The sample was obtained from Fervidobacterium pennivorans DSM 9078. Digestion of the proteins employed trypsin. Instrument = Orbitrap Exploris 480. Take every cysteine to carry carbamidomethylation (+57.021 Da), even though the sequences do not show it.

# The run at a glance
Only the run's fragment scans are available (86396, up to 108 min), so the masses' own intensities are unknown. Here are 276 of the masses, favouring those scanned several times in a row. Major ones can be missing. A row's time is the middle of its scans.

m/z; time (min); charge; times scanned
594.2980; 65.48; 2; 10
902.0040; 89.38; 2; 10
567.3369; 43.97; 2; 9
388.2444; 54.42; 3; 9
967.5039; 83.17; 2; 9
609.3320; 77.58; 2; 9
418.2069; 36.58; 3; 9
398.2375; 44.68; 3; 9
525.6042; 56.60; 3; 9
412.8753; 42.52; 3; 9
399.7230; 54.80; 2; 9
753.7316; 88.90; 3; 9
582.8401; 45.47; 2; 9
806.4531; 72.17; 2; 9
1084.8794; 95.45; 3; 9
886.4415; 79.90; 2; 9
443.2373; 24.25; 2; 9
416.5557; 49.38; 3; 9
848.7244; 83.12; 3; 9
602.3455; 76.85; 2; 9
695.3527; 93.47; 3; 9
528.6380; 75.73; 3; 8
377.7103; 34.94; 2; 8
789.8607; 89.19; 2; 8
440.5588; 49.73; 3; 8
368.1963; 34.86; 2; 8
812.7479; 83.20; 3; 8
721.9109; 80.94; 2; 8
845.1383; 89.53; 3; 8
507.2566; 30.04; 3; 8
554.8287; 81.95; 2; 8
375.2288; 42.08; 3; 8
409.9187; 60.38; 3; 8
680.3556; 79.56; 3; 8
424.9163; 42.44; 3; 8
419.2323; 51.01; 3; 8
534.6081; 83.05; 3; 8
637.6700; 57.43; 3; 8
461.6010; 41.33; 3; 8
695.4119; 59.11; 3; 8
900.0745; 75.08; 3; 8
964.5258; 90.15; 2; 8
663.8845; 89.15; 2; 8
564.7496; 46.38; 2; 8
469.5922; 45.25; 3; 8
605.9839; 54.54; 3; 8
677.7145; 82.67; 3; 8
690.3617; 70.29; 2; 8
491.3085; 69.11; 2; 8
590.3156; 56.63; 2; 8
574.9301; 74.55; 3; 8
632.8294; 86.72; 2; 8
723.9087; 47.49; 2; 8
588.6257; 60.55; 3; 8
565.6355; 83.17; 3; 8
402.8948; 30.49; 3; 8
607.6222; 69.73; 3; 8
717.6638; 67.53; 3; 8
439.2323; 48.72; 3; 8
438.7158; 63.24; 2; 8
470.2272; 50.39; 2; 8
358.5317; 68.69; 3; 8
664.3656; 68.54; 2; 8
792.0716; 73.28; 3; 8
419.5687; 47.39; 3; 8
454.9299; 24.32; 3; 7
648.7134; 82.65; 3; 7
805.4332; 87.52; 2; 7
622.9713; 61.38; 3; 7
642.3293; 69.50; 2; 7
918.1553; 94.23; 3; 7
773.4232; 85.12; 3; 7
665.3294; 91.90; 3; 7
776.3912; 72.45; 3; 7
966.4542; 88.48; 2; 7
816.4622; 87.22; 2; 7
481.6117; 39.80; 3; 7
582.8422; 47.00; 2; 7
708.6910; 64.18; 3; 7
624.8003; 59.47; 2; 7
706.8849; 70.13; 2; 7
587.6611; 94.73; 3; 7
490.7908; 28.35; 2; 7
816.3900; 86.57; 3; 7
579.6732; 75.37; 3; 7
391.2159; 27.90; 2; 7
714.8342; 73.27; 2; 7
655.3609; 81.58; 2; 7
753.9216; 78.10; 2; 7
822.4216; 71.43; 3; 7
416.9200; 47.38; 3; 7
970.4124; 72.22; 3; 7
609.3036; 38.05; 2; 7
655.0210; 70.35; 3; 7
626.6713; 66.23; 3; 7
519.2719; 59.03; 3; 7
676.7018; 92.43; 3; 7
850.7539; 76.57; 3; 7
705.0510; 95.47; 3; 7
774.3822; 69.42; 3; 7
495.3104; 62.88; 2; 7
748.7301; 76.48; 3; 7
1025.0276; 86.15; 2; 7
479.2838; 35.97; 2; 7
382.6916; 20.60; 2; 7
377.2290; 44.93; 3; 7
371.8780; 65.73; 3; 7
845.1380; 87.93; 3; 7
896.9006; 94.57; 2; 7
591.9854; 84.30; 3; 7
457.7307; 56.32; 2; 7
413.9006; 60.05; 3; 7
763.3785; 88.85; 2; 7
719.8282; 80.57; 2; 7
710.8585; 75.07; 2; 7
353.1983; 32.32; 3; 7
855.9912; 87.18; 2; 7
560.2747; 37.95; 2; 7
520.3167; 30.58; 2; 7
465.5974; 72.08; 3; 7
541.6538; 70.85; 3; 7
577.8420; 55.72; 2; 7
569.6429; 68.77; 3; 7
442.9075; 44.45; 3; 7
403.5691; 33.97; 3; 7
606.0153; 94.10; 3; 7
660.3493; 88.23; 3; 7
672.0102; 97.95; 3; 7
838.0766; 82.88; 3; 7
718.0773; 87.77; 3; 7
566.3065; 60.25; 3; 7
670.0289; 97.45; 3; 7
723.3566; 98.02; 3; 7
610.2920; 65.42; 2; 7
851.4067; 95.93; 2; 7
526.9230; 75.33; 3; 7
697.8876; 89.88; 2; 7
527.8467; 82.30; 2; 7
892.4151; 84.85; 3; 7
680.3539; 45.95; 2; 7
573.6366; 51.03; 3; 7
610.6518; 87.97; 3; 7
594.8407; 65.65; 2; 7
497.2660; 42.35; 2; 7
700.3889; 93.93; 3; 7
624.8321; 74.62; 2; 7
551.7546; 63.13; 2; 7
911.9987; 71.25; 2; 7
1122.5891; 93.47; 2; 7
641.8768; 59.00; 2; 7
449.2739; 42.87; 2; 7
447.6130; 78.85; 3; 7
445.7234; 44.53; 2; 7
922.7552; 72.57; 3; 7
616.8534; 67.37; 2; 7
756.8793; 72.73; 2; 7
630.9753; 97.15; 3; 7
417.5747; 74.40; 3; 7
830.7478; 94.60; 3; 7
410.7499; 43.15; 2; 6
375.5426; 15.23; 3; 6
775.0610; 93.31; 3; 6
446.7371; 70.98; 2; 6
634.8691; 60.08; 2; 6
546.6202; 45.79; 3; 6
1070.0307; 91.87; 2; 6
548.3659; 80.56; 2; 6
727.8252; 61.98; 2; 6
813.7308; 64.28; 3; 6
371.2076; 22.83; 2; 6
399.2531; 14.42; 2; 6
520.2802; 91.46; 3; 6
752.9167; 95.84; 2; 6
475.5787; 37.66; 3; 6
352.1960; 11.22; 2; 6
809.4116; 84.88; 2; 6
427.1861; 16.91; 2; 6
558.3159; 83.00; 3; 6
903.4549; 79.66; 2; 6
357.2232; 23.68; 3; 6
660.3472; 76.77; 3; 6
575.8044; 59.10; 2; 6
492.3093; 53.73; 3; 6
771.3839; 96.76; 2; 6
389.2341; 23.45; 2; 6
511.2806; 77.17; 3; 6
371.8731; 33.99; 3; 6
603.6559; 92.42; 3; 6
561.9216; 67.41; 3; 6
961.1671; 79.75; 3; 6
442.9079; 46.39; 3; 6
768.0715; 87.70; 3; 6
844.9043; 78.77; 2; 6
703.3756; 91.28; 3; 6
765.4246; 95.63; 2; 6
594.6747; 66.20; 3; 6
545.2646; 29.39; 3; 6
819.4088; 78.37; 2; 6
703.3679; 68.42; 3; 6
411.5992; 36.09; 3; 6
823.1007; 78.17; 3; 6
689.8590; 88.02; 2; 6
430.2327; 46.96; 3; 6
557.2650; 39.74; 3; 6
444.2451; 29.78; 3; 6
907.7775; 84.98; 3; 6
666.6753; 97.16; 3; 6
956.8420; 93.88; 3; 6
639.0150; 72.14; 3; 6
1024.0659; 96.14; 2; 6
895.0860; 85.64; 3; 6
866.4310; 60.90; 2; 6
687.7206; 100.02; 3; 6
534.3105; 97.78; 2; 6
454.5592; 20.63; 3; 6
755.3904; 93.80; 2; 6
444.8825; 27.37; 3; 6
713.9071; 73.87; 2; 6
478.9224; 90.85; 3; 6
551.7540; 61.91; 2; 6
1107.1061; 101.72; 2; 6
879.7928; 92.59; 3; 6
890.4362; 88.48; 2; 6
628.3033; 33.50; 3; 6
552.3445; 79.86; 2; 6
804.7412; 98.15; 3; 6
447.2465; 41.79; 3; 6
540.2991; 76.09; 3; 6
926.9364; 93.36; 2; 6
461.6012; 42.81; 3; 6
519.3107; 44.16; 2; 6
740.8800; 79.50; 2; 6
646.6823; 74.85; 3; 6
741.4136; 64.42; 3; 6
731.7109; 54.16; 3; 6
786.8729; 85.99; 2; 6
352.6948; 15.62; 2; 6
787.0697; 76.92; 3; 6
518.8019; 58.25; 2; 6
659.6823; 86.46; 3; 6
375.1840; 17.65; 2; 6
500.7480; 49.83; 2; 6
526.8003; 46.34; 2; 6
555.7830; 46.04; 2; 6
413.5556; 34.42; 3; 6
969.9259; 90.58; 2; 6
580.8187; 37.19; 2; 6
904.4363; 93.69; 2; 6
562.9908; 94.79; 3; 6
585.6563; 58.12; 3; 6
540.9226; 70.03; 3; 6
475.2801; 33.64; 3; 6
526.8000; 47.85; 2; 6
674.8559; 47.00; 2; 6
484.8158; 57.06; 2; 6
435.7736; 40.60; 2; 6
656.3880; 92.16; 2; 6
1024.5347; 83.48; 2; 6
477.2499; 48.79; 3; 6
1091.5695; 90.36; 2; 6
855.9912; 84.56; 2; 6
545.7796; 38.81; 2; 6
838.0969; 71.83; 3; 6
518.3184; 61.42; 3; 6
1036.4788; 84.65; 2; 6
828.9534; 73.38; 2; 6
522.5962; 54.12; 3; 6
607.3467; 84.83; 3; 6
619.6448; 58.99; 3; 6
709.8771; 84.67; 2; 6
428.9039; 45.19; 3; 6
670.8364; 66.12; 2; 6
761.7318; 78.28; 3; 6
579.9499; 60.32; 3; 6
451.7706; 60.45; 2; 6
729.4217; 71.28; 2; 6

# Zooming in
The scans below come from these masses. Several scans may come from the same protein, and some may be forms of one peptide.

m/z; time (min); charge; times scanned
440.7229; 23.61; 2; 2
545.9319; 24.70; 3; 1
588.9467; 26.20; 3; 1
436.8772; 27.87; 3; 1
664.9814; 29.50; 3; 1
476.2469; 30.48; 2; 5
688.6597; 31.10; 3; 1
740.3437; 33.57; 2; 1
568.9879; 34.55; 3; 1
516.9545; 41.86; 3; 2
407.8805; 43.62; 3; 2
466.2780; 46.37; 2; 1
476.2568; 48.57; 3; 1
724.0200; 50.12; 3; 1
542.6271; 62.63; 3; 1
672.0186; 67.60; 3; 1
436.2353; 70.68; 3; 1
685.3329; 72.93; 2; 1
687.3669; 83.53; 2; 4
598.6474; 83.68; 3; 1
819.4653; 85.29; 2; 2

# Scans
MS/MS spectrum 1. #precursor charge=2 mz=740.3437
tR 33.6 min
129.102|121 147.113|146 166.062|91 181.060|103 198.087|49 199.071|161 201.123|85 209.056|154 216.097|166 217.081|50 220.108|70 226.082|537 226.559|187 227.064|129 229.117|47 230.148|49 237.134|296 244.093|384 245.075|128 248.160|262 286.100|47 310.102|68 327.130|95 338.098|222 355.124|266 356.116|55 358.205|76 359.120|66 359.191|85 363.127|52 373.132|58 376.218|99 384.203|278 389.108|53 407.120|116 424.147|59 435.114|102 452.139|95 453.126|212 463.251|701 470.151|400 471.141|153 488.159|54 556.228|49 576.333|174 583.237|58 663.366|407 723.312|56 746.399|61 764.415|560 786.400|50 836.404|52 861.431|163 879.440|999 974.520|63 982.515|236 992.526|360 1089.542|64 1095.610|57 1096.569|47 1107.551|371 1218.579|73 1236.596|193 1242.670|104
Peak identities: [(129.102, "y1-H2O"), (147.113, "y1"), (199.071, "internal DT-H2O"), (201.123, "internal SI"), (216.097, "a2"), (217.081, "internal DT"), (226.082, "b2-H2O"), (227.064, "b2-NH3"), (229.117, "internal DL"), (230.148, "y2-H2O"), (244.093, "b2"), (245.075, "internal ED"), (248.160, "y2"), (355.124, "b3-H2O"), (358.205, "y3-H2O"), (359.120, "internal NED"), (359.191, "y3-NH3"), (373.132, "b3"), (376.218, "y3"), (463.251, "y4"), (470.151, "b4-H2O"), (488.159, "b4"), (576.333, "y5"), (583.237, "b5-H2O"), (663.366, "y6"), (746.399, "y7-H2O"), (764.415, "y7"), (861.431, "y8-H2O"), (879.440, "y8"), (974.520, "y9-H2O"), (992.526, "y9"), (1089.542, "y10-H2O"), (1107.551, "y10"), (1218.579, "y11-H2O"), (1236.596, "y11")]
Candidates, best first:
  ENEDLDTSISQTK - 0.99

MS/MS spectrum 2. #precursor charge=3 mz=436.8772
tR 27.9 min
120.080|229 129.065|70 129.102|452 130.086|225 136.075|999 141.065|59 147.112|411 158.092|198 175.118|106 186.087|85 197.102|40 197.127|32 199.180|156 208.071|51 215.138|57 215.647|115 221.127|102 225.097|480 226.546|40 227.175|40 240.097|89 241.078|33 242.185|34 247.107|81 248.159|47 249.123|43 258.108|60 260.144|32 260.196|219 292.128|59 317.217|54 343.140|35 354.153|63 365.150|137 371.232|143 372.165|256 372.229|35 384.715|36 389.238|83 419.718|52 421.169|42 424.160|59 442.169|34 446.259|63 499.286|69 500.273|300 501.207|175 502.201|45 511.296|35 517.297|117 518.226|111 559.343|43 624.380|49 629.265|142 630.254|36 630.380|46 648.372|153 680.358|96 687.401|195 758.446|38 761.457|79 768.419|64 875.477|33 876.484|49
Peak identities: [(120.080, "imm. F"), (129.102, "y1-H2O"), (130.086, "y1-NH3"), (136.075, "imm. Y"), (147.112, "y1"), (197.102, "a2"), (225.097, "b2"), (240.097, "internal EQ-H2O"), (242.185, "y2-H2O"), (258.108, "internal EQ"), (260.196, "y2"), (292.128, "internal QY"), (354.153, "b3-H2O"), (372.165, "b3"), (389.238, "y3"), (421.169, "internal EQY"), (499.286, "y4-H2O"), (500.273, "y4-NH3"), (501.207, "b4"), (517.297, "y4"), (629.265, "b5"), (680.358, "y5")]
Candidates, best first:
  SHFEQYQELK - 0.99

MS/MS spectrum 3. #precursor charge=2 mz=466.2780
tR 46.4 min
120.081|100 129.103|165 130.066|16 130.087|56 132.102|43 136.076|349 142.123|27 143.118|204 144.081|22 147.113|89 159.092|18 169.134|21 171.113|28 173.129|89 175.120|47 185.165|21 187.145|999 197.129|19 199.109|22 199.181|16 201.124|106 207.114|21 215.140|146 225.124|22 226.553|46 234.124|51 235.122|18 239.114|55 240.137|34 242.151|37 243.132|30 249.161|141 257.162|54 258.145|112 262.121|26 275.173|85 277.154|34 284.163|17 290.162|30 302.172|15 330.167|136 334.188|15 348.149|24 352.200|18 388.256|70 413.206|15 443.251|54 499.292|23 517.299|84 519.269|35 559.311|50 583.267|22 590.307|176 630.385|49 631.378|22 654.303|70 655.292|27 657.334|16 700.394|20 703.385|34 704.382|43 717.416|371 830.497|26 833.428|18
Peak identities: [(129.103, "y1-H2O"), (130.087, "y1-NH3"), (147.113, "y1"), (173.129, "internal LS-CO"), (187.145, "a2"), (197.129, "b2-H2O"), (201.124, "internal LS"), (215.140, "b2"), (225.124, "internal IE-H2O"), (242.151, "internal LQ"), (243.132, "internal IE"), (257.162, "y2-H2O"), (258.145, "y2-NH3"), (275.173, "y2"), (284.163, "b3-H2O"), (302.172, "b3"), (330.167, "internal SIE"), (388.256, "y3"), (443.251, "internal LSIE"), (499.292, "y4-H2O"), (517.299, "y4"), (630.385, "y5"), (700.394, "y6-NH3"), (717.416, "y6"), (830.497, "y7")]
Candidates, best first:
  TLSIELQK - 0.99

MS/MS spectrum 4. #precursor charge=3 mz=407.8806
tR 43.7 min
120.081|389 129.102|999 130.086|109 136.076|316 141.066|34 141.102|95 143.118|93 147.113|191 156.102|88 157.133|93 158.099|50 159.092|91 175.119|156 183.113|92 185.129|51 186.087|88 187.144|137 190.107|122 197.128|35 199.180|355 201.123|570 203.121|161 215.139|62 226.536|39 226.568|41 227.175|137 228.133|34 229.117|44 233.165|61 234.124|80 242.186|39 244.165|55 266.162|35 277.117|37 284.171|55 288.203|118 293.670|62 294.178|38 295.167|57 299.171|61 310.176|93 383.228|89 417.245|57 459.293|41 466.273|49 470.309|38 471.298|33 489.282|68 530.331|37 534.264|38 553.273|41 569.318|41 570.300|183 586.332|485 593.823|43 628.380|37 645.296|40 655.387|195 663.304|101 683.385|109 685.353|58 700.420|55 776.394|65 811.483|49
Peak identities: [(120.081, "imm. F"), (129.102, "y1-H2O"), (130.086, "y1-NH3"), (136.076, "imm. Y"), (147.113, "y1"), (157.133, "a2"), (185.129, "b2"), (266.162, "y2-H2O"), (284.171, "y2"), (299.171, "b3"), (534.264, "y4"), (645.296, "y5-H2O"), (663.304, "y5"), (776.394, "y6")]
Candidates, best first:
  LANFIESYHK - 0.99

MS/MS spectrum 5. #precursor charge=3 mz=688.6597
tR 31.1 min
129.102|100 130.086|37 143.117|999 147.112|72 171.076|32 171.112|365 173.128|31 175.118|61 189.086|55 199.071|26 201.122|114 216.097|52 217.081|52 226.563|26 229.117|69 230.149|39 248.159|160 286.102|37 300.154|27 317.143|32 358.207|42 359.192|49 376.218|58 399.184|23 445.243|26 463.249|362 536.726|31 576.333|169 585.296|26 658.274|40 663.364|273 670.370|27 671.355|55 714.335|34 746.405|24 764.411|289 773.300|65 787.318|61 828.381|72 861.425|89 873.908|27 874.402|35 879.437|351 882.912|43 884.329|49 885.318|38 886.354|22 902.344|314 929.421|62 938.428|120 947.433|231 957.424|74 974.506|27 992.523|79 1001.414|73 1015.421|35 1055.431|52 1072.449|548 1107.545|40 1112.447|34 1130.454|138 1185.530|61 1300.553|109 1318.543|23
Relative to scan 1, the neutral mass is about 584.28 Da heavier. Shared peaks include scan 1's y3, y4, y5, y6, y7, y8, y9 and y10. Moved by the same mass: scan 1's b2 to 828.381 (b7 here), b3 to 957.424 (b8 here), b4 to 1072.449 (b9 here).
Peak identities: [(129.102, "y1-H2O"), (130.086, "y1-NH3"), (143.117, "a2"), (147.112, "y1"), (171.076, "internal TS-H2O"), (171.112, "b2"), (173.128, "internal SI-CO"), (189.086, "internal TS"), (199.071, "internal DT-H2O"), (201.122, "internal SI"), (216.097, "internal SQ"), (217.081, "internal DT"), (229.117, "internal VE"), (230.149, "y2-H2O"), (248.159, "y2"), (300.154, "b3"), (317.143, "internal SQT"), (358.207, "y3-H2O"), (359.192, "y3-NH3"), (376.218, "y3"), (445.243, "y4-H2O"), (463.249, "y4"), (536.726, "b9²⁺"), (576.333, "y5"), (585.296, "b5"), (663.364, "y6"), (714.335, "b6"), (746.405, "y7-H2O"), (764.411, "y7"), (828.381, "b7"), (861.425, "y8-H2O"), (873.908, "y15-H2O²⁺"), (874.402, "y15-NH3²⁺"), (879.437, "y8"), (882.912, "y15²⁺"), (938.428, "y16-H2O²⁺"), (947.433, "y16²⁺"), (957.424, "b8"), (974.506, "y9-H2O"), (992.523, "y9"), (1055.431, "b9-NH3"), (1072.449, "b9"), (1107.545, "y10"), (1185.530, "b10"), (1300.553, "b11")]
Candidates, best first:
  AVEERENEDLDTSISQTK - 0.99

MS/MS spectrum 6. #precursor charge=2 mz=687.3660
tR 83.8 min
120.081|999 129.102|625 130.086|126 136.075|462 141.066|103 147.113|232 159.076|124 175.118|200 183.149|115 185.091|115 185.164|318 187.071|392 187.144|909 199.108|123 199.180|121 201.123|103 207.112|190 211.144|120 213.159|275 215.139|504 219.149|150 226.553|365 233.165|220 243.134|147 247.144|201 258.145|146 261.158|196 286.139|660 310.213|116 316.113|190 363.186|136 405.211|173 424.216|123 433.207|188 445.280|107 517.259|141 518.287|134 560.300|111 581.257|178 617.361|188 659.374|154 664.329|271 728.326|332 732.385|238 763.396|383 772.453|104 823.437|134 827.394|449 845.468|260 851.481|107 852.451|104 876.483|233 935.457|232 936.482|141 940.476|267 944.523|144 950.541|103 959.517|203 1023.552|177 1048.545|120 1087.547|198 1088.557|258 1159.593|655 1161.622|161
Peak identities: [(175.118, "y1"), (187.144, "a2"), (215.139, "b2"), (617.361, "y5"), (732.385, "y6"), (845.468, "y7"), (959.517, "y8"), (1088.557, "y9"), (1159.593, "y10")]
Candidates, best first:
  TIAENLDEILSR - 0.99

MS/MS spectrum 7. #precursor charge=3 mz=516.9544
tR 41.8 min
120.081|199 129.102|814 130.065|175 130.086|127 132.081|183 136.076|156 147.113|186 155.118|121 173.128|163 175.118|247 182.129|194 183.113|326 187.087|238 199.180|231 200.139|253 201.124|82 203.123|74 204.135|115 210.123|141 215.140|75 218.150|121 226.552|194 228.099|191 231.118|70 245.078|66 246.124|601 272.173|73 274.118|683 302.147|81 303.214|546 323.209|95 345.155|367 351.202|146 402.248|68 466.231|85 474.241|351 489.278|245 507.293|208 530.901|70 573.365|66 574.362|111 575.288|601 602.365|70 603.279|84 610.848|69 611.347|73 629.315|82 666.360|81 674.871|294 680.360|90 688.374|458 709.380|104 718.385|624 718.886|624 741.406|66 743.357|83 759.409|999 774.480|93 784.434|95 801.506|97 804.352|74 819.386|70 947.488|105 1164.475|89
Peak identities: [(136.076, "imm. Y"), (173.128, "a2"), (175.118, "y1"), (183.113, "b2-H2O"), (201.124, "b2"), (402.248, "y3"), (489.278, "y4"), (602.365, "y5"), (610.848, "y10²⁺"), (611.347, "y10²⁺+i"), (666.360, "y11-NH3²⁺"), (674.871, "y11²⁺"), (709.380, "y12-H2O²⁺"), (718.385, "y12²⁺"), (718.886, "y12²⁺+i"), (784.434, "b7"), (947.488, "b8")]
Candidates, best first:
  LSQLRGEYLSVQR - 0.99

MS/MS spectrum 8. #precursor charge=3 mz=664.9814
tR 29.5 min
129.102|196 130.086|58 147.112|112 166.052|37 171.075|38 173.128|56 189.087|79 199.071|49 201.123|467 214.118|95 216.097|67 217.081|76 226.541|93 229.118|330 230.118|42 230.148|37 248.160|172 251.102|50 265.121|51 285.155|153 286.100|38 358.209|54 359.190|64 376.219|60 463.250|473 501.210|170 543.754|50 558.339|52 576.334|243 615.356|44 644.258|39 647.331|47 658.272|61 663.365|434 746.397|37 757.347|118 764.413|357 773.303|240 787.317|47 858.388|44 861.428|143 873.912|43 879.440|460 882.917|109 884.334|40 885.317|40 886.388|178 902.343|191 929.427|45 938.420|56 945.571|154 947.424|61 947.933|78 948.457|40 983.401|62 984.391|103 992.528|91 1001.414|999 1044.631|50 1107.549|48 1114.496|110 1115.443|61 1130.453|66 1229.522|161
Relative to scan 5, the neutral mass is about 71.03 Da lighter. Recurring here: that scan's y4, y5, y6, y7, y8, y9, y10 and y15²⁺. Moved by the same mass, divided by the ion's charge: that scan's b3 to 229.118 (b2 here), b7 to 757.347 (b6 here), b8 to 886.388 (b7 here), b9 to 1001.414 (b8 here), b9²⁺ to 501.210 (b8²⁺ here).
Peak identities: [(129.102, "y1-H2O"), (130.086, "y1-NH3"), (147.112, "y1"), (171.075, "internal TS-H2O"), (189.087, "internal TS"), (199.071, "internal DT-H2O"), (201.123, "a2"), (216.097, "internal SQ"), (217.081, "internal DT"), (229.118, "b2"), (230.148, "y2-H2O"), (248.160, "y2"), (358.209, "y3-H2O"), (359.190, "y3-NH3"), (376.219, "y3"), (463.250, "y4"), (501.210, "b8²⁺"), (576.334, "y5"), (663.365, "y6"), (746.397, "y7-H2O"), (757.347, "b6"), (764.413, "y7"), (858.388, "a7"), (861.428, "y8-H2O"), (873.912, "y15-H2O²⁺"), (879.440, "y8"), (882.917, "y15²⁺"), (886.388, "b7"), (983.401, "b8-H2O"), (984.391, "b8-NH3"), (992.528, "y9"), (1001.414, "b8"), (1107.549, "y10"), (1114.496, "b9"), (1229.522, "b10")]
Candidates, best first:
  VEERENEDLDTSISQTK - 0.99

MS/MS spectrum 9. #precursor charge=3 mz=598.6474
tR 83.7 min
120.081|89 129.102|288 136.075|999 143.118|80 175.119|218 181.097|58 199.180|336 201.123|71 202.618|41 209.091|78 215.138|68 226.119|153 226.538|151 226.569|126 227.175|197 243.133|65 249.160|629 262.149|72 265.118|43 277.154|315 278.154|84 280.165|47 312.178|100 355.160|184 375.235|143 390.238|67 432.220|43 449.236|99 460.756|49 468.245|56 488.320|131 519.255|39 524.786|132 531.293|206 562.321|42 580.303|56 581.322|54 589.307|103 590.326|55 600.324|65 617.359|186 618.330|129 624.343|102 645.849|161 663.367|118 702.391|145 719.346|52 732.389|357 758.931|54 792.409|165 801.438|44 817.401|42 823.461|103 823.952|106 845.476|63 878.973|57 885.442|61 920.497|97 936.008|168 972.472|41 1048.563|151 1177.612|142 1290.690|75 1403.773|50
Relative to scan 6, this peptide measures about 420.20 Da heavier. Shared peaks include that scan's y1, y5, y6 and y7.
Peak identities: [(136.075, "imm. Y"), (175.119, "y1"), (262.149, "y2"), (265.118, "a2"), (375.235, "y3"), (488.320, "y4"), (580.303, "y10²⁺"), (617.359, "y5"), (732.389, "y6"), (817.401, "b7-H2O"), (823.952, "y14-H2O²⁺"), (845.476, "y7")]
Candidates, best first:
  EYKTIAENLDEILSR - 0.99

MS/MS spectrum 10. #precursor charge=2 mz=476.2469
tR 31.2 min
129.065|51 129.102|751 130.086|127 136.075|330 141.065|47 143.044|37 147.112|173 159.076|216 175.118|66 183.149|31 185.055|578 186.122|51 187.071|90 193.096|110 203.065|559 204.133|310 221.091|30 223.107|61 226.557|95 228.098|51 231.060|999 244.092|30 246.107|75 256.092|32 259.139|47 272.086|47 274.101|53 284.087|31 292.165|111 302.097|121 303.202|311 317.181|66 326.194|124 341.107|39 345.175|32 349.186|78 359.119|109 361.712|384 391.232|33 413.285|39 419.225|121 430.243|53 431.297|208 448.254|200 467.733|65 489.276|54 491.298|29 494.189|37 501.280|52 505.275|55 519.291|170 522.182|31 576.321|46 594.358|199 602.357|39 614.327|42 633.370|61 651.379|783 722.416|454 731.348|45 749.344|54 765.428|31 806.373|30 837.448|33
Compared with scan 7, this peptide measures about 597.36 Da lighter. Shared peaks include that scan's y1, y4 and y5. Shifted by that mass: that scan's b7 to 187.071 (b2 here).
Peak identities: [(136.075, "imm. Y"), (159.076, "a2"), (175.118, "y1"), (187.071, "b2"), (467.733, "p-NH3²⁺"), (489.276, "y4"), (602.357, "y5"), (765.428, "y6")]
Candidates, best first:
  GEYLSVQR - 0.90

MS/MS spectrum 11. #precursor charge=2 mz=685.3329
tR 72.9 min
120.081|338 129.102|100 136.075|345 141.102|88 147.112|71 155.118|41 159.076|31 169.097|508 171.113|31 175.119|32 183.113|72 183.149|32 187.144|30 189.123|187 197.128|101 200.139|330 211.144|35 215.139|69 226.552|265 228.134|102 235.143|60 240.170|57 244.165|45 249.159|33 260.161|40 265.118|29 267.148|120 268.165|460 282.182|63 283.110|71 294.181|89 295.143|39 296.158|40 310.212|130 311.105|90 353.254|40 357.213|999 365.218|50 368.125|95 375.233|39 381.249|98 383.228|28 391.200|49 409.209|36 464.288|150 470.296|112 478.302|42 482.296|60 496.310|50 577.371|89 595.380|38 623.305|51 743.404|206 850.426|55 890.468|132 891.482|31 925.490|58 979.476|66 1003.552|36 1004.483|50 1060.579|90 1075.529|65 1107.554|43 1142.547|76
Peak identities: [(120.081, "imm. F"), (129.102, "y1-H2O"), (136.075, "imm. Y"), (147.112, "y1"), (200.139, "a2"), (228.134, "b2"), (294.181, "y2"), (391.200, "b3"), (409.209, "y3"), (623.305, "y5"), (850.426, "y7"), (979.476, "y8"), (1142.547, "y9")]
Candidates, best first:
  NLYENIDVDFK - 0.99

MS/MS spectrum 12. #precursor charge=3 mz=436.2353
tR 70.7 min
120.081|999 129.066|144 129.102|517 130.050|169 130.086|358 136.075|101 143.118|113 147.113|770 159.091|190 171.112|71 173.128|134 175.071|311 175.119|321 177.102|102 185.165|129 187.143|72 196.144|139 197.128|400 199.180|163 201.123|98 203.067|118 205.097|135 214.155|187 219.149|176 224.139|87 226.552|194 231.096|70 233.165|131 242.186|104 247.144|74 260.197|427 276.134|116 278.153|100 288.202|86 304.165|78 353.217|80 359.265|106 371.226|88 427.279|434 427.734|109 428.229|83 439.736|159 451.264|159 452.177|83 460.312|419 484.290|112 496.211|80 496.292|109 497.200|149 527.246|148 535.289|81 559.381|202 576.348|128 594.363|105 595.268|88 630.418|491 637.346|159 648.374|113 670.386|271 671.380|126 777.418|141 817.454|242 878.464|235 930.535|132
Peak identities: [(129.102, "y1-H2O"), (130.086, "y1-NH3"), (147.113, "y1"), (175.071, "a2"), (203.067, "b2"), (278.153, "y2"), (439.736, "y7²⁺"), (535.289, "y4"), (648.374, "y5"), (777.418, "y6"), (878.464, "y7")]
Candidates, best first:
  DSLLTELKEMK - 0.99
Further peaks fit a co-eluting peptide: AGFVLFSVSHIK (3+, m/z 435.58): b2 129.066, y2 260.197, b3 276.134, y4 484.290, y6 670.386, y7 817.454, y8 930.535

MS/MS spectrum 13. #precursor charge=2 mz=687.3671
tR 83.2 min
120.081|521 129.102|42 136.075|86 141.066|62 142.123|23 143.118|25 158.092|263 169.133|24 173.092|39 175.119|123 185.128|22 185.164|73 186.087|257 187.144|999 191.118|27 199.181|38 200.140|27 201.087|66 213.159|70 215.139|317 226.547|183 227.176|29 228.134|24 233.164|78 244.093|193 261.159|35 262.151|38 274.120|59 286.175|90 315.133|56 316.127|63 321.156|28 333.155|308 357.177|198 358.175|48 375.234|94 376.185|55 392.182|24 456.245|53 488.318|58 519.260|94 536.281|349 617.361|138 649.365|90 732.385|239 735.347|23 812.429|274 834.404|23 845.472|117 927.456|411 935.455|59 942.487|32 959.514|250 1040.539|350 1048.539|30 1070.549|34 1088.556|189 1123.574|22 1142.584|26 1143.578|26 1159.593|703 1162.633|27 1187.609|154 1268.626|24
Same precursor as scan 6. Shared peaks include that scan's b2, y1, y5, y6, y7, y8, y9 and y10.
Peak identities: [(158.092, "y1-NH3"), (173.092, "internal AE-CO"), (175.119, "y1"), (185.128, "internal IA"), (187.144, "a2"), (199.181, "internal IL-CO"), (200.140, "internal NL-CO"), (201.087, "internal AE"), (215.139, "b2"), (227.176, "internal IL"), (228.134, "internal NL"), (244.093, "internal EN"), (262.151, "y2"), (286.175, "b3"), (357.177, "internal ENL"), (375.234, "y3"), (488.318, "y4"), (617.361, "y5"), (732.385, "y6"), (845.472, "y7"), (942.487, "y8-NH3"), (959.514, "y8"), (1070.549, "y9-H2O"), (1088.556, "y9"), (1159.593, "y10")]
Candidates, best first:
  TIAENLDEILSR - 0.99
Further peaks fit a co-eluting peptide: NAFLDYIPTYR (2+, m/z 686.85): b2 186.087, b3 333.155, y4 536.281, y5 649.365, y6 812.429, y7 927.456, y8 1040.539, y9 1187.609

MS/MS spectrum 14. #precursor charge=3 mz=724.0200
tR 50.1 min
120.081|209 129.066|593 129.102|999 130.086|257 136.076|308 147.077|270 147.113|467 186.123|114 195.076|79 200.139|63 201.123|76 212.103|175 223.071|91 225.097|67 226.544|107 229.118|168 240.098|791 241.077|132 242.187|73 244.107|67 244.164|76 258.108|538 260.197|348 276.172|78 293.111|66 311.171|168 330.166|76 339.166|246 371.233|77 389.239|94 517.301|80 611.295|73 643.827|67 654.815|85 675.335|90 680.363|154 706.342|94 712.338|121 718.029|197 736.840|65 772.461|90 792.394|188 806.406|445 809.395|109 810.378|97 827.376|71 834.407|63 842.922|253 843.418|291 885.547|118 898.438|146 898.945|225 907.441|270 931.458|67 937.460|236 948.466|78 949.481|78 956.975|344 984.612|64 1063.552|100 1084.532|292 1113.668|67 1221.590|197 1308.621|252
Compared with scan 2, the neutral mass is about 861.43 Da heavier. The peaks in common include that scan's y1, y2, y3, y4 and y5.
Peak identities: [(120.081, "imm. F"), (129.102, "y1-H2O"), (130.086, "y1-NH3"), (136.076, "imm. Y"), (147.113, "y1"), (201.123, "internal VE-CO"), (225.097, "internal SH"), (229.118, "internal VE"), (240.098, "b2-H2O"), (242.187, "y2-H2O"), (258.108, "b2"), (260.197, "y2"), (276.172, "internal FK"), (330.166, "internal VET"), (339.166, "b3-H2O"), (371.233, "y3-H2O"), (389.239, "y3"), (517.301, "y4"), (611.295, "y9²⁺"), (654.815, "y10²⁺"), (680.363, "y5"), (736.840, "b12-H2O²⁺"), (792.394, "y12²⁺"), (827.376, "b13²⁺"), (834.407, "y13-NH3²⁺"), (842.922, "y13²⁺"), (843.418, "y13²⁺+i"), (898.438, "y14-H2O²⁺"), (898.945, "y14-H2O²⁺+i"), (907.441, "y14²⁺"), (931.458, "b8-H2O"), (937.460, "y7"), (948.466, "y15-NH3²⁺"), (956.975, "y15²⁺"), (1084.532, "y8"), (1221.590, "y9"), (1308.621, "y10")]
Candidates, best first:
  EQVETFKSHFEQYQELK - 0.99

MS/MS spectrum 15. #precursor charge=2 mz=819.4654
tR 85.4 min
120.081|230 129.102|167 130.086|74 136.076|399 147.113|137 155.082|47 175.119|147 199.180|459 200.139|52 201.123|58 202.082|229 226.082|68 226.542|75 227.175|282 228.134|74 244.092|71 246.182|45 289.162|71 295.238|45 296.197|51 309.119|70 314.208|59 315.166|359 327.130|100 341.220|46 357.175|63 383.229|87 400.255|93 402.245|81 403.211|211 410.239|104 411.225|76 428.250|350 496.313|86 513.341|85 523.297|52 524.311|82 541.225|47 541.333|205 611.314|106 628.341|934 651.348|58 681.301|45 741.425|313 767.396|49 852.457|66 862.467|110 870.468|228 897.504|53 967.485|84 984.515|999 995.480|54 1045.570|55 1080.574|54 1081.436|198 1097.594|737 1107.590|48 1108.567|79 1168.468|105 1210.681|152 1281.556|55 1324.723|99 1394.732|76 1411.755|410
Peak identities: [(175.119, "y1"), (199.180, "a2"), (200.139, "internal NL-CO"), (201.123, "internal IS"), (202.082, "internal SN"), (226.082, "internal NE-H2O"), (227.175, "b2"), (228.134, "internal NL"), (244.092, "internal NE"), (289.162, "y2"), (296.197, "b3-H2O"), (314.208, "b3"), (315.166, "internal ISN"), (341.220, "internal NLI"), (357.175, "internal INE"), (400.255, "a4"), (402.245, "y3"), (410.239, "b4-H2O"), (411.225, "b4-NH3"), (428.250, "b4"), (513.341, "a5"), (524.311, "b5-NH3"), (541.333, "b5"), (611.314, "y5-NH3"), (628.341, "y5"), (741.425, "y6"), (852.457, "y7-H2O"), (870.468, "y7"), (897.504, "b8"), (967.485, "y8-NH3"), (984.515, "y8"), (1080.574, "y9-NH3"), (1097.594, "y9"), (1210.681, "y10"), (1324.723, "y11"), (1394.732, "y12-NH3"), (1411.755, "y12")]
Candidates, best first:
  IISNLINEIPEINR - 0.99
Further peaks fit a co-eluting peptide: GPDGKPVPTLTLLSPGMDYDPMR (3+, m/z 819.74): b2 155.082, b4 327.130, y3 403.211, b7 651.348, y5 681.301, y11 1281.556

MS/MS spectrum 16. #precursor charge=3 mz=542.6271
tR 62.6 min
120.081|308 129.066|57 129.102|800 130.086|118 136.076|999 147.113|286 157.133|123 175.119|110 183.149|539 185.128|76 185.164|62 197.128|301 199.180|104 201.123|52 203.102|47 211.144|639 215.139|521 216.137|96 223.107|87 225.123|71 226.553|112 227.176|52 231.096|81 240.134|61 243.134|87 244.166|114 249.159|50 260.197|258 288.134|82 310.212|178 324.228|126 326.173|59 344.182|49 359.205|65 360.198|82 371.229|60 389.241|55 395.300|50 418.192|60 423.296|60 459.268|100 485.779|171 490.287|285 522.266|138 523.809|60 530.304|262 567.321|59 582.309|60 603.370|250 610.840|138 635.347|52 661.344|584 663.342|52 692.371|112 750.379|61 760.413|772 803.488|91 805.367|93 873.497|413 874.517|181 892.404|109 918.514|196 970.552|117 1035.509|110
Peak identities: [(129.102, "y1-H2O"), (130.086, "y1-NH3"), (136.076, "imm. Y"), (147.113, "y1"), (215.139, "a2"), (225.123, "b2-H2O"), (243.134, "b2"), (260.197, "y2"), (326.173, "internal LTE-H2O"), (344.182, "internal LTE"), (371.229, "y3-H2O"), (389.241, "y3"), (418.192, "internal SSKD"), (490.287, "y4"), (523.809, "y9²⁺"), (567.321, "y10²⁺"), (603.370, "y5"), (610.840, "y11²⁺"), (692.371, "y12²⁺"), (803.488, "y7"), (805.367, "b7-H2O"), (892.404, "b8-H2O"), (918.514, "y8")]
Candidates, best first:
  ELYSSKDSLLTELK - 0.99
Further peaks fit a co-eluting peptide: LPIVMAVANR (2+, m/z 542.32): y1 175.119, b2 211.144, b3 324.228, y3 360.198, b4 423.296, y4 459.268, y5 530.304, y6 661.344, y7 760.413, y8 873.497, y9 970.552

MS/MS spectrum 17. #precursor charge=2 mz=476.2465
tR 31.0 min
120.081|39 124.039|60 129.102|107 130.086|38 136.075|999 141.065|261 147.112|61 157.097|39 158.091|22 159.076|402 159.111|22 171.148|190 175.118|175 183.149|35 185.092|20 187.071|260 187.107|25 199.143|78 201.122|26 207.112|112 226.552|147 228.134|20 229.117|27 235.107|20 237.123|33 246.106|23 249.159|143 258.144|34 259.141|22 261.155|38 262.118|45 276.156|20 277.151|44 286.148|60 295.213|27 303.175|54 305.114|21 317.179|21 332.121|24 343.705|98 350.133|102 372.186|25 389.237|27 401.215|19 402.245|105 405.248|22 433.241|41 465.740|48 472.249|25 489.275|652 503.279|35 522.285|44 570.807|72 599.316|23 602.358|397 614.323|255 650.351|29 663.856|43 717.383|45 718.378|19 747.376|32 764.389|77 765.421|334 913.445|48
Same precursor as scan 10 and at about the same time. The peaks in common include that scan's b2, y1, y4, y5 and y6.
Peak identities: [(136.075, "imm. Y"), (158.091, "y1-NH3"), (159.076, "a2"), (159.111, "internal SV-CO"), (175.118, "y1"), (187.071, "b2"), (187.107, "internal SV"), (201.122, "internal LS"), (228.134, "internal VQ"), (249.159, "internal YL-CO"), (277.151, "internal YL"), (286.148, "y2-NH3"), (303.175, "y2"), (332.121, "b3-H2O"), (350.133, "b3"), (402.245, "y3"), (472.249, "y4-NH3"), (489.275, "y4"), (602.358, "y5"), (765.421, "y6")]
Candidates, best first:
  GEYLSVQR - 0.99

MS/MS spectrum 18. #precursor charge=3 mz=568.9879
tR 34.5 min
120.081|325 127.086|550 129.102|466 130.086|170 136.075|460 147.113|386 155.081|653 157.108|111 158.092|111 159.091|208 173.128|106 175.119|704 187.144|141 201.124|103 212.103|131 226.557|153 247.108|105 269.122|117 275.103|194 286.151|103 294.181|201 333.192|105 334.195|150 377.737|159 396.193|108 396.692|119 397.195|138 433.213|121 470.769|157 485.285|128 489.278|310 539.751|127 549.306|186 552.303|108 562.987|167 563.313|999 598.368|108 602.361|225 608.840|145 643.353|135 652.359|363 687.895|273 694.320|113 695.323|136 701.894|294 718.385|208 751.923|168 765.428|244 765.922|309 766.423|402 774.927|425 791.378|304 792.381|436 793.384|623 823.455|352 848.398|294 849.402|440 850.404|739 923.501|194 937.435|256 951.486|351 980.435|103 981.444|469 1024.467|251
Against scan 7, this peptide measures about 156.10 Da heavier. Shared peaks include scan 7's y1, y4, y5 and y12²⁺.
Peak identities: [(127.086, "b2-NH3²⁺"), (136.075, "imm. Y"), (157.108, "y1-H2O"), (158.092, "y1-NH3"), (175.119, "y1"), (286.151, "y2-NH3"), (377.737, "b6²⁺"), (470.769, "b8²⁺"), (485.285, "b4"), (489.278, "y4"), (552.303, "b9²⁺"), (562.987, "p-H2O³⁺"), (563.313, "p-NH3³⁺"), (598.368, "b5"), (602.361, "y5"), (608.840, "b10²⁺"), (643.353, "b11-H2O²⁺"), (652.359, "b11²⁺"), (701.894, "b12²⁺"), (718.385, "y12²⁺"), (765.428, "y6"), (765.922, "b13²⁺"), (766.423, "b13²⁺+i"), (774.927, "y13²⁺"), (923.501, "b8-NH3"), (951.486, "y8")]
Candidates, best first:
  RLSQLRGEYLSVQR - 0.99
Further peaks fit a co-eluting peptide: LSGSFEEVNR (2+, m/z 569.28): b2 201.124, y6 793.384, b8 849.402, y8 937.435, y9 1024.467

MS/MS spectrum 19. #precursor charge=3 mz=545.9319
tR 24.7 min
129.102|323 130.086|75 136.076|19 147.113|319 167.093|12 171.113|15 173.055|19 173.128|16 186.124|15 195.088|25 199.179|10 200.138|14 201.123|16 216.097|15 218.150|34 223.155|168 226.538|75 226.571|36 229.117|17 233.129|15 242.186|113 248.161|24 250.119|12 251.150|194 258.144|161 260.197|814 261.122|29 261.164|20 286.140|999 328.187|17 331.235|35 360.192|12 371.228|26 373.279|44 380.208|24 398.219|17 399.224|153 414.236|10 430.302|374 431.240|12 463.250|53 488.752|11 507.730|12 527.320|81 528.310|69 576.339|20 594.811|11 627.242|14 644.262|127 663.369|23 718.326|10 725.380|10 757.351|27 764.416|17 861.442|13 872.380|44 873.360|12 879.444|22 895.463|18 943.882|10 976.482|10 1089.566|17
Against scan 1, this peptide measures about 156.10 Da heavier. The peaks in common include scan 1's y1, y2, y4, y5, y6, y7 and y8. Shifted by that mass: that scan's b4 to 644.262 (b5 here).
Peak identities: [(129.102, "y1-H2O"), (130.086, "y1-NH3"), (147.113, "y1"), (248.161, "y2"), (463.250, "y4"), (576.339, "y5"), (627.242, "b5-NH3"), (644.262, "b5"), (663.369, "y6"), (757.351, "b6"), (764.416, "y7"), (861.442, "y8-H2O"), (872.380, "b7"), (879.444, "y8")]
Candidates, best first:
  RENEDLDTSISQTK - 0.99

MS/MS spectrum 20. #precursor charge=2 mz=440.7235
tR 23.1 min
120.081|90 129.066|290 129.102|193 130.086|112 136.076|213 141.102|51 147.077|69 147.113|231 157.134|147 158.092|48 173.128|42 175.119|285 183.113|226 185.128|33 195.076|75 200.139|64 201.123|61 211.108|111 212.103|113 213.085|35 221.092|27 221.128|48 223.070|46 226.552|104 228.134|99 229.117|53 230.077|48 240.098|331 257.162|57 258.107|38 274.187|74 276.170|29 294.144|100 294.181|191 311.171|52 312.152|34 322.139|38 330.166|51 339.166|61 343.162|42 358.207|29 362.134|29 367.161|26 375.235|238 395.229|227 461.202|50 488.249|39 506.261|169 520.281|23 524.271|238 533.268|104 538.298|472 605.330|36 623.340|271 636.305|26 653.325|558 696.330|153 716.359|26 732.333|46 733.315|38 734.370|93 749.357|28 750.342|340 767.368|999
Peak identities: [(120.081, "imm. F"), (129.102, "y1-H2O"), (130.086, "y1-NH3"), (147.113, "y1"), (240.098, "b2-H2O"), (258.107, "b2"), (276.170, "y2-H2O"), (294.181, "y2"), (330.166, "internal VET"), (339.166, "b3-H2O"), (395.229, "y3"), (506.261, "y4-H2O"), (524.271, "y4"), (605.330, "y5-H2O"), (623.340, "y5"), (734.370, "y6-NH3")]
Candidates, best first:
  EQVETFK - 0.95
Further peaks fit a co-eluting peptide: INDYTVR (2+, m/z 440.73): y1 175.119, b2 228.134, y2 274.187, b3 343.162, y3 375.235, y4 538.298, y5 653.325, y6 767.368

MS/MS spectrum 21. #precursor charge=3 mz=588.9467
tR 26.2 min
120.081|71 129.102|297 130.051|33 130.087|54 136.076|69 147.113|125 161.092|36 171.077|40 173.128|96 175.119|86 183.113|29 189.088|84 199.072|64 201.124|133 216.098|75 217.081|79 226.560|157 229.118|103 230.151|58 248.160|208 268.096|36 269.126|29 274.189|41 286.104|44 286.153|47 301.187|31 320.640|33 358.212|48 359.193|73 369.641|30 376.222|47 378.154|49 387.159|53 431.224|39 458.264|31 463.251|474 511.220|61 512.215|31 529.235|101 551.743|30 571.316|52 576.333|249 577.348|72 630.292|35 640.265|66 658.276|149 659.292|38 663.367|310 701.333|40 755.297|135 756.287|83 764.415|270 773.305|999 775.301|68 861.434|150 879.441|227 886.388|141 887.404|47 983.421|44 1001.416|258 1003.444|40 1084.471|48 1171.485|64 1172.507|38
Compared with scan 19, the neutral mass is about 129.04 Da heavier. Recurring here: that scan's y1, y2, y4, y5, y6, y7 and y8. Shifted by that mass: scan 19's b5 to 773.305 (b6 here), b6 to 886.388 (b7 here), b7 to 1001.416 (b8 here).
Peak identities: [(129.102, "y1-H2O"), (130.087, "y1-NH3"), (147.113, "y1"), (161.092, "internal TS-CO"), (171.077, "internal TS-H2O"), (173.128, "internal SI-CO"), (183.113, "internal SI-H2O"), (189.088, "internal TS"), (199.072, "internal DT-H2O"), (201.124, "internal SI"), (216.098, "internal SQ"), (217.081, "internal DT"), (229.118, "internal DL"), (230.151, "y2-H2O"), (248.160, "y2"), (269.126, "b2-NH3"), (286.153, "b2"), (320.640, "b5-H2O²⁺"), (358.212, "y3-H2O"), (359.193, "y3-NH3"), (376.222, "y3"), (378.154, "b6-H2O²⁺"), (387.159, "b6²⁺"), (431.224, "y8-H2O²⁺"), (463.251, "y4"), (511.220, "b4-H2O"), (512.215, "b4-NH3"), (529.235, "b4"), (576.333, "y5"), (640.265, "b5-H2O"), (658.276, "b5"), (663.367, "y6"), (755.297, "b6-H2O"), (764.415, "y7"), (773.305, "b6"), (861.434, "y8-H2O"), (879.441, "y8"), (886.388, "b7"), (1001.416, "b8"), (1171.485, "b10-H2O")]
Candidates, best first:
  ERENEDLDTSISQTK - 0.99

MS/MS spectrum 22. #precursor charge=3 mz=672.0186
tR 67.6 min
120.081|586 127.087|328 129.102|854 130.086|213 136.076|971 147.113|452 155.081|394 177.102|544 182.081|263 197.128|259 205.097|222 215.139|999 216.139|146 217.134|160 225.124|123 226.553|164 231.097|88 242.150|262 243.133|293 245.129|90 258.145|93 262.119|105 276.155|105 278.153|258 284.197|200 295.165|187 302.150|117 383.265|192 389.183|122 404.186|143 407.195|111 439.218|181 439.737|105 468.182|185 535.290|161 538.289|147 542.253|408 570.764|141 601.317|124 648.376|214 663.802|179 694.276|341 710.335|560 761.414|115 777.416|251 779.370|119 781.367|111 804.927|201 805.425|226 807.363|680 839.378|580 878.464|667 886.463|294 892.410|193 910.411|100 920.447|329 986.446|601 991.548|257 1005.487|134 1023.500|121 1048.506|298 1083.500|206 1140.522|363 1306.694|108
Compared with scan 16, the neutral mass is about 388.17 Da heavier. The peaks in common include that scan's b2 and y1. Shifted by that mass: that scan's y2 to 648.376 (y5 here), y3 to 777.416 (y6 here), y4 to 878.464 (y7 here), y5 to 991.548 (y8 here), y8 to 1306.694 (y11 here).
Peak identities: [(129.102, "y1-H2O"), (130.086, "y1-NH3"), (136.076, "imm. Y"), (147.113, "y1"), (215.139, "a2"), (225.124, "b2-H2O"), (243.133, "b2"), (278.153, "y2"), (389.183, "y3-H2O"), (407.195, "y3"), (439.737, "y7²⁺"), (535.290, "y4"), (648.376, "y5"), (761.414, "y13²⁺"), (777.416, "y6"), (804.927, "y14²⁺"), (805.425, "y14²⁺+i"), (878.464, "y7"), (886.463, "y15²⁺"), (892.410, "b8-H2O"), (910.411, "b8"), (991.548, "y8"), (1005.487, "b9-H2O"), (1023.500, "b9"), (1306.694, "y11")]
Candidates, best first:
  ELYSSKDSLLTELKEMK - 0.99

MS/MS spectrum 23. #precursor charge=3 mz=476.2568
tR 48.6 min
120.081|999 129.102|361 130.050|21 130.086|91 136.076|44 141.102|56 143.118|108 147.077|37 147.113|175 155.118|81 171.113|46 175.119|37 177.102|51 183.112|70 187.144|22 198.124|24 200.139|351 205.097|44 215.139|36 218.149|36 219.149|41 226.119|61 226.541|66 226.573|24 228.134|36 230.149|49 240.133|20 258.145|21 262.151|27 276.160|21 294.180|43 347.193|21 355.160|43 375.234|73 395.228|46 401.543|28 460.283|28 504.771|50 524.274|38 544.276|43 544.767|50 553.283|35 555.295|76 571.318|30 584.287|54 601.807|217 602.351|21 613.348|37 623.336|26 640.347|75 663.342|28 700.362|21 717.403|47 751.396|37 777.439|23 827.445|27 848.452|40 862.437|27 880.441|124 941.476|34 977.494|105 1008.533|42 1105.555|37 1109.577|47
Against scan 20, this peptide measures about 546.32 Da heavier. Recurring here: scan 20's y1, y2, y3, y4 and y5.
Peak identities: [(120.081, "imm. F"), (129.102, "y1-H2O"), (130.086, "y1-NH3"), (143.118, "internal GI-CO"), (147.113, "y1"), (171.113, "internal GI"), (177.102, "a2"), (187.144, "internal IT-CO"), (205.097, "b2"), (215.139, "internal IT"), (230.149, "internal TK"), (240.133, "internal KE-H2O"), (258.145, "internal KE"), (294.180, "y2"), (395.228, "y3"), (504.771, "y8²⁺"), (524.274, "y4"), (555.295, "y9²⁺"), (623.336, "y5"), (640.347, "y11²⁺"), (751.396, "y6"), (862.437, "y7-H2O"), (880.441, "y7"), (1008.533, "y8"), (1109.577, "y9")]
Candidates, best first:
  FGITKEQVETFK - 0.99
Further peaks fit a co-eluting peptide: NIPQEMKELAEK (3+, m/z 477.25): b2 228.134, y3 347.193, y7 848.452, y8 977.494, y9 1105.555

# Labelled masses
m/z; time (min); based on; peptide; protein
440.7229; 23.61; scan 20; EQVETFK; Rad50/SbcC-type AAA domain-containing protein (H9UCA7)
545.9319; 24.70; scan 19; RENEDLDTSISQTK; Rad50/SbcC-type AAA domain-containing protein (H9UCA7)
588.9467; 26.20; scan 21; ERENEDLDTSISQTK; Rad50/SbcC-type AAA domain-containing protein (H9UCA7)
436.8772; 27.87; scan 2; SHFEQYQELK; Rad50/SbcC-type AAA domain-containing protein (H9UCA7)
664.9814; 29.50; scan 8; VEERENEDLDTSISQTK; Rad50/SbcC-type AAA domain-containing protein (H9UCA7)
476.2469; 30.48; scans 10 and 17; GEYLSVQR; Rad50/SbcC-type AAA domain-containing protein (H9UCA7)
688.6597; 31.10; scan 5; AVEERENEDLDTSISQTK; Rad50/SbcC-type AAA domain-containing protein (H9UCA7)
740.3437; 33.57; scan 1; ENEDLDTSISQTK; Rad50/SbcC-type AAA domain-containing protein (H9UCA7)
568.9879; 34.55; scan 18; RLSQLRGEYLSVQR; Rad50/SbcC-type AAA domain-containing protein (H9UCA7)
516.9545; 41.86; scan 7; LSQLRGEYLSVQR; Rad50/SbcC-type AAA domain-containing protein (H9UCA7)
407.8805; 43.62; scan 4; LANFIESYHK; Rad50/SbcC-type AAA domain-containing protein (H9UCA7)
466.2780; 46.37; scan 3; TLSIELQK; Rad50/SbcC-type AAA domain-containing protein (H9UCA7)
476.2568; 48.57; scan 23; FGITKEQVETFK; Rad50/SbcC-type AAA domain-containing protein (H9UCA7)
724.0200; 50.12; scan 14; EQVETFKSHFEQYQELK; Rad50/SbcC-type AAA domain-containing protein (H9UCA7)
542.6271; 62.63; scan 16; ELYSSKDSLLTELK; Rad50/SbcC-type AAA domain-containing protein (H9UCA7)
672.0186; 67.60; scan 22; ELYSSKDSLLTELKEMK; Rad50/SbcC-type AAA domain-containing protein (H9UCA7)
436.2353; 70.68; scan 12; DSLLTELKEMK; Rad50/SbcC-type AAA domain-containing protein (H9UCA7)
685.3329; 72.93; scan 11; NLYENIDVDFK; Rad50/SbcC-type AAA domain-containing protein (H9UCA7)
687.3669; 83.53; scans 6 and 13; TIAENLDEILSR; Rad50/SbcC-type AAA domain-containing protein (H9UCA7)
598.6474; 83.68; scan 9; EYKTIAENLDEILSR; Rad50/SbcC-type AAA domain-containing protein (H9UCA7)
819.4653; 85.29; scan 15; IISNLINEIPEINR; Rad50/SbcC-type AAA domain-containing protein (H9UCA7)

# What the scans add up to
- Scans 1, 2, 3, 4, 5, 6, 7, 8, 9, 10, 11, 12, 13, 14, 15, 16, 17, 18, 19, 20, 21, 22 and 23: 21 peptides of Rad50/SbcC-type AAA domain-containing protein (Ferpe_1043, H9UCA7). These scans cover residues 537-587, 592-617, 622-649, 667-680 and 686-695 of its 819 residues.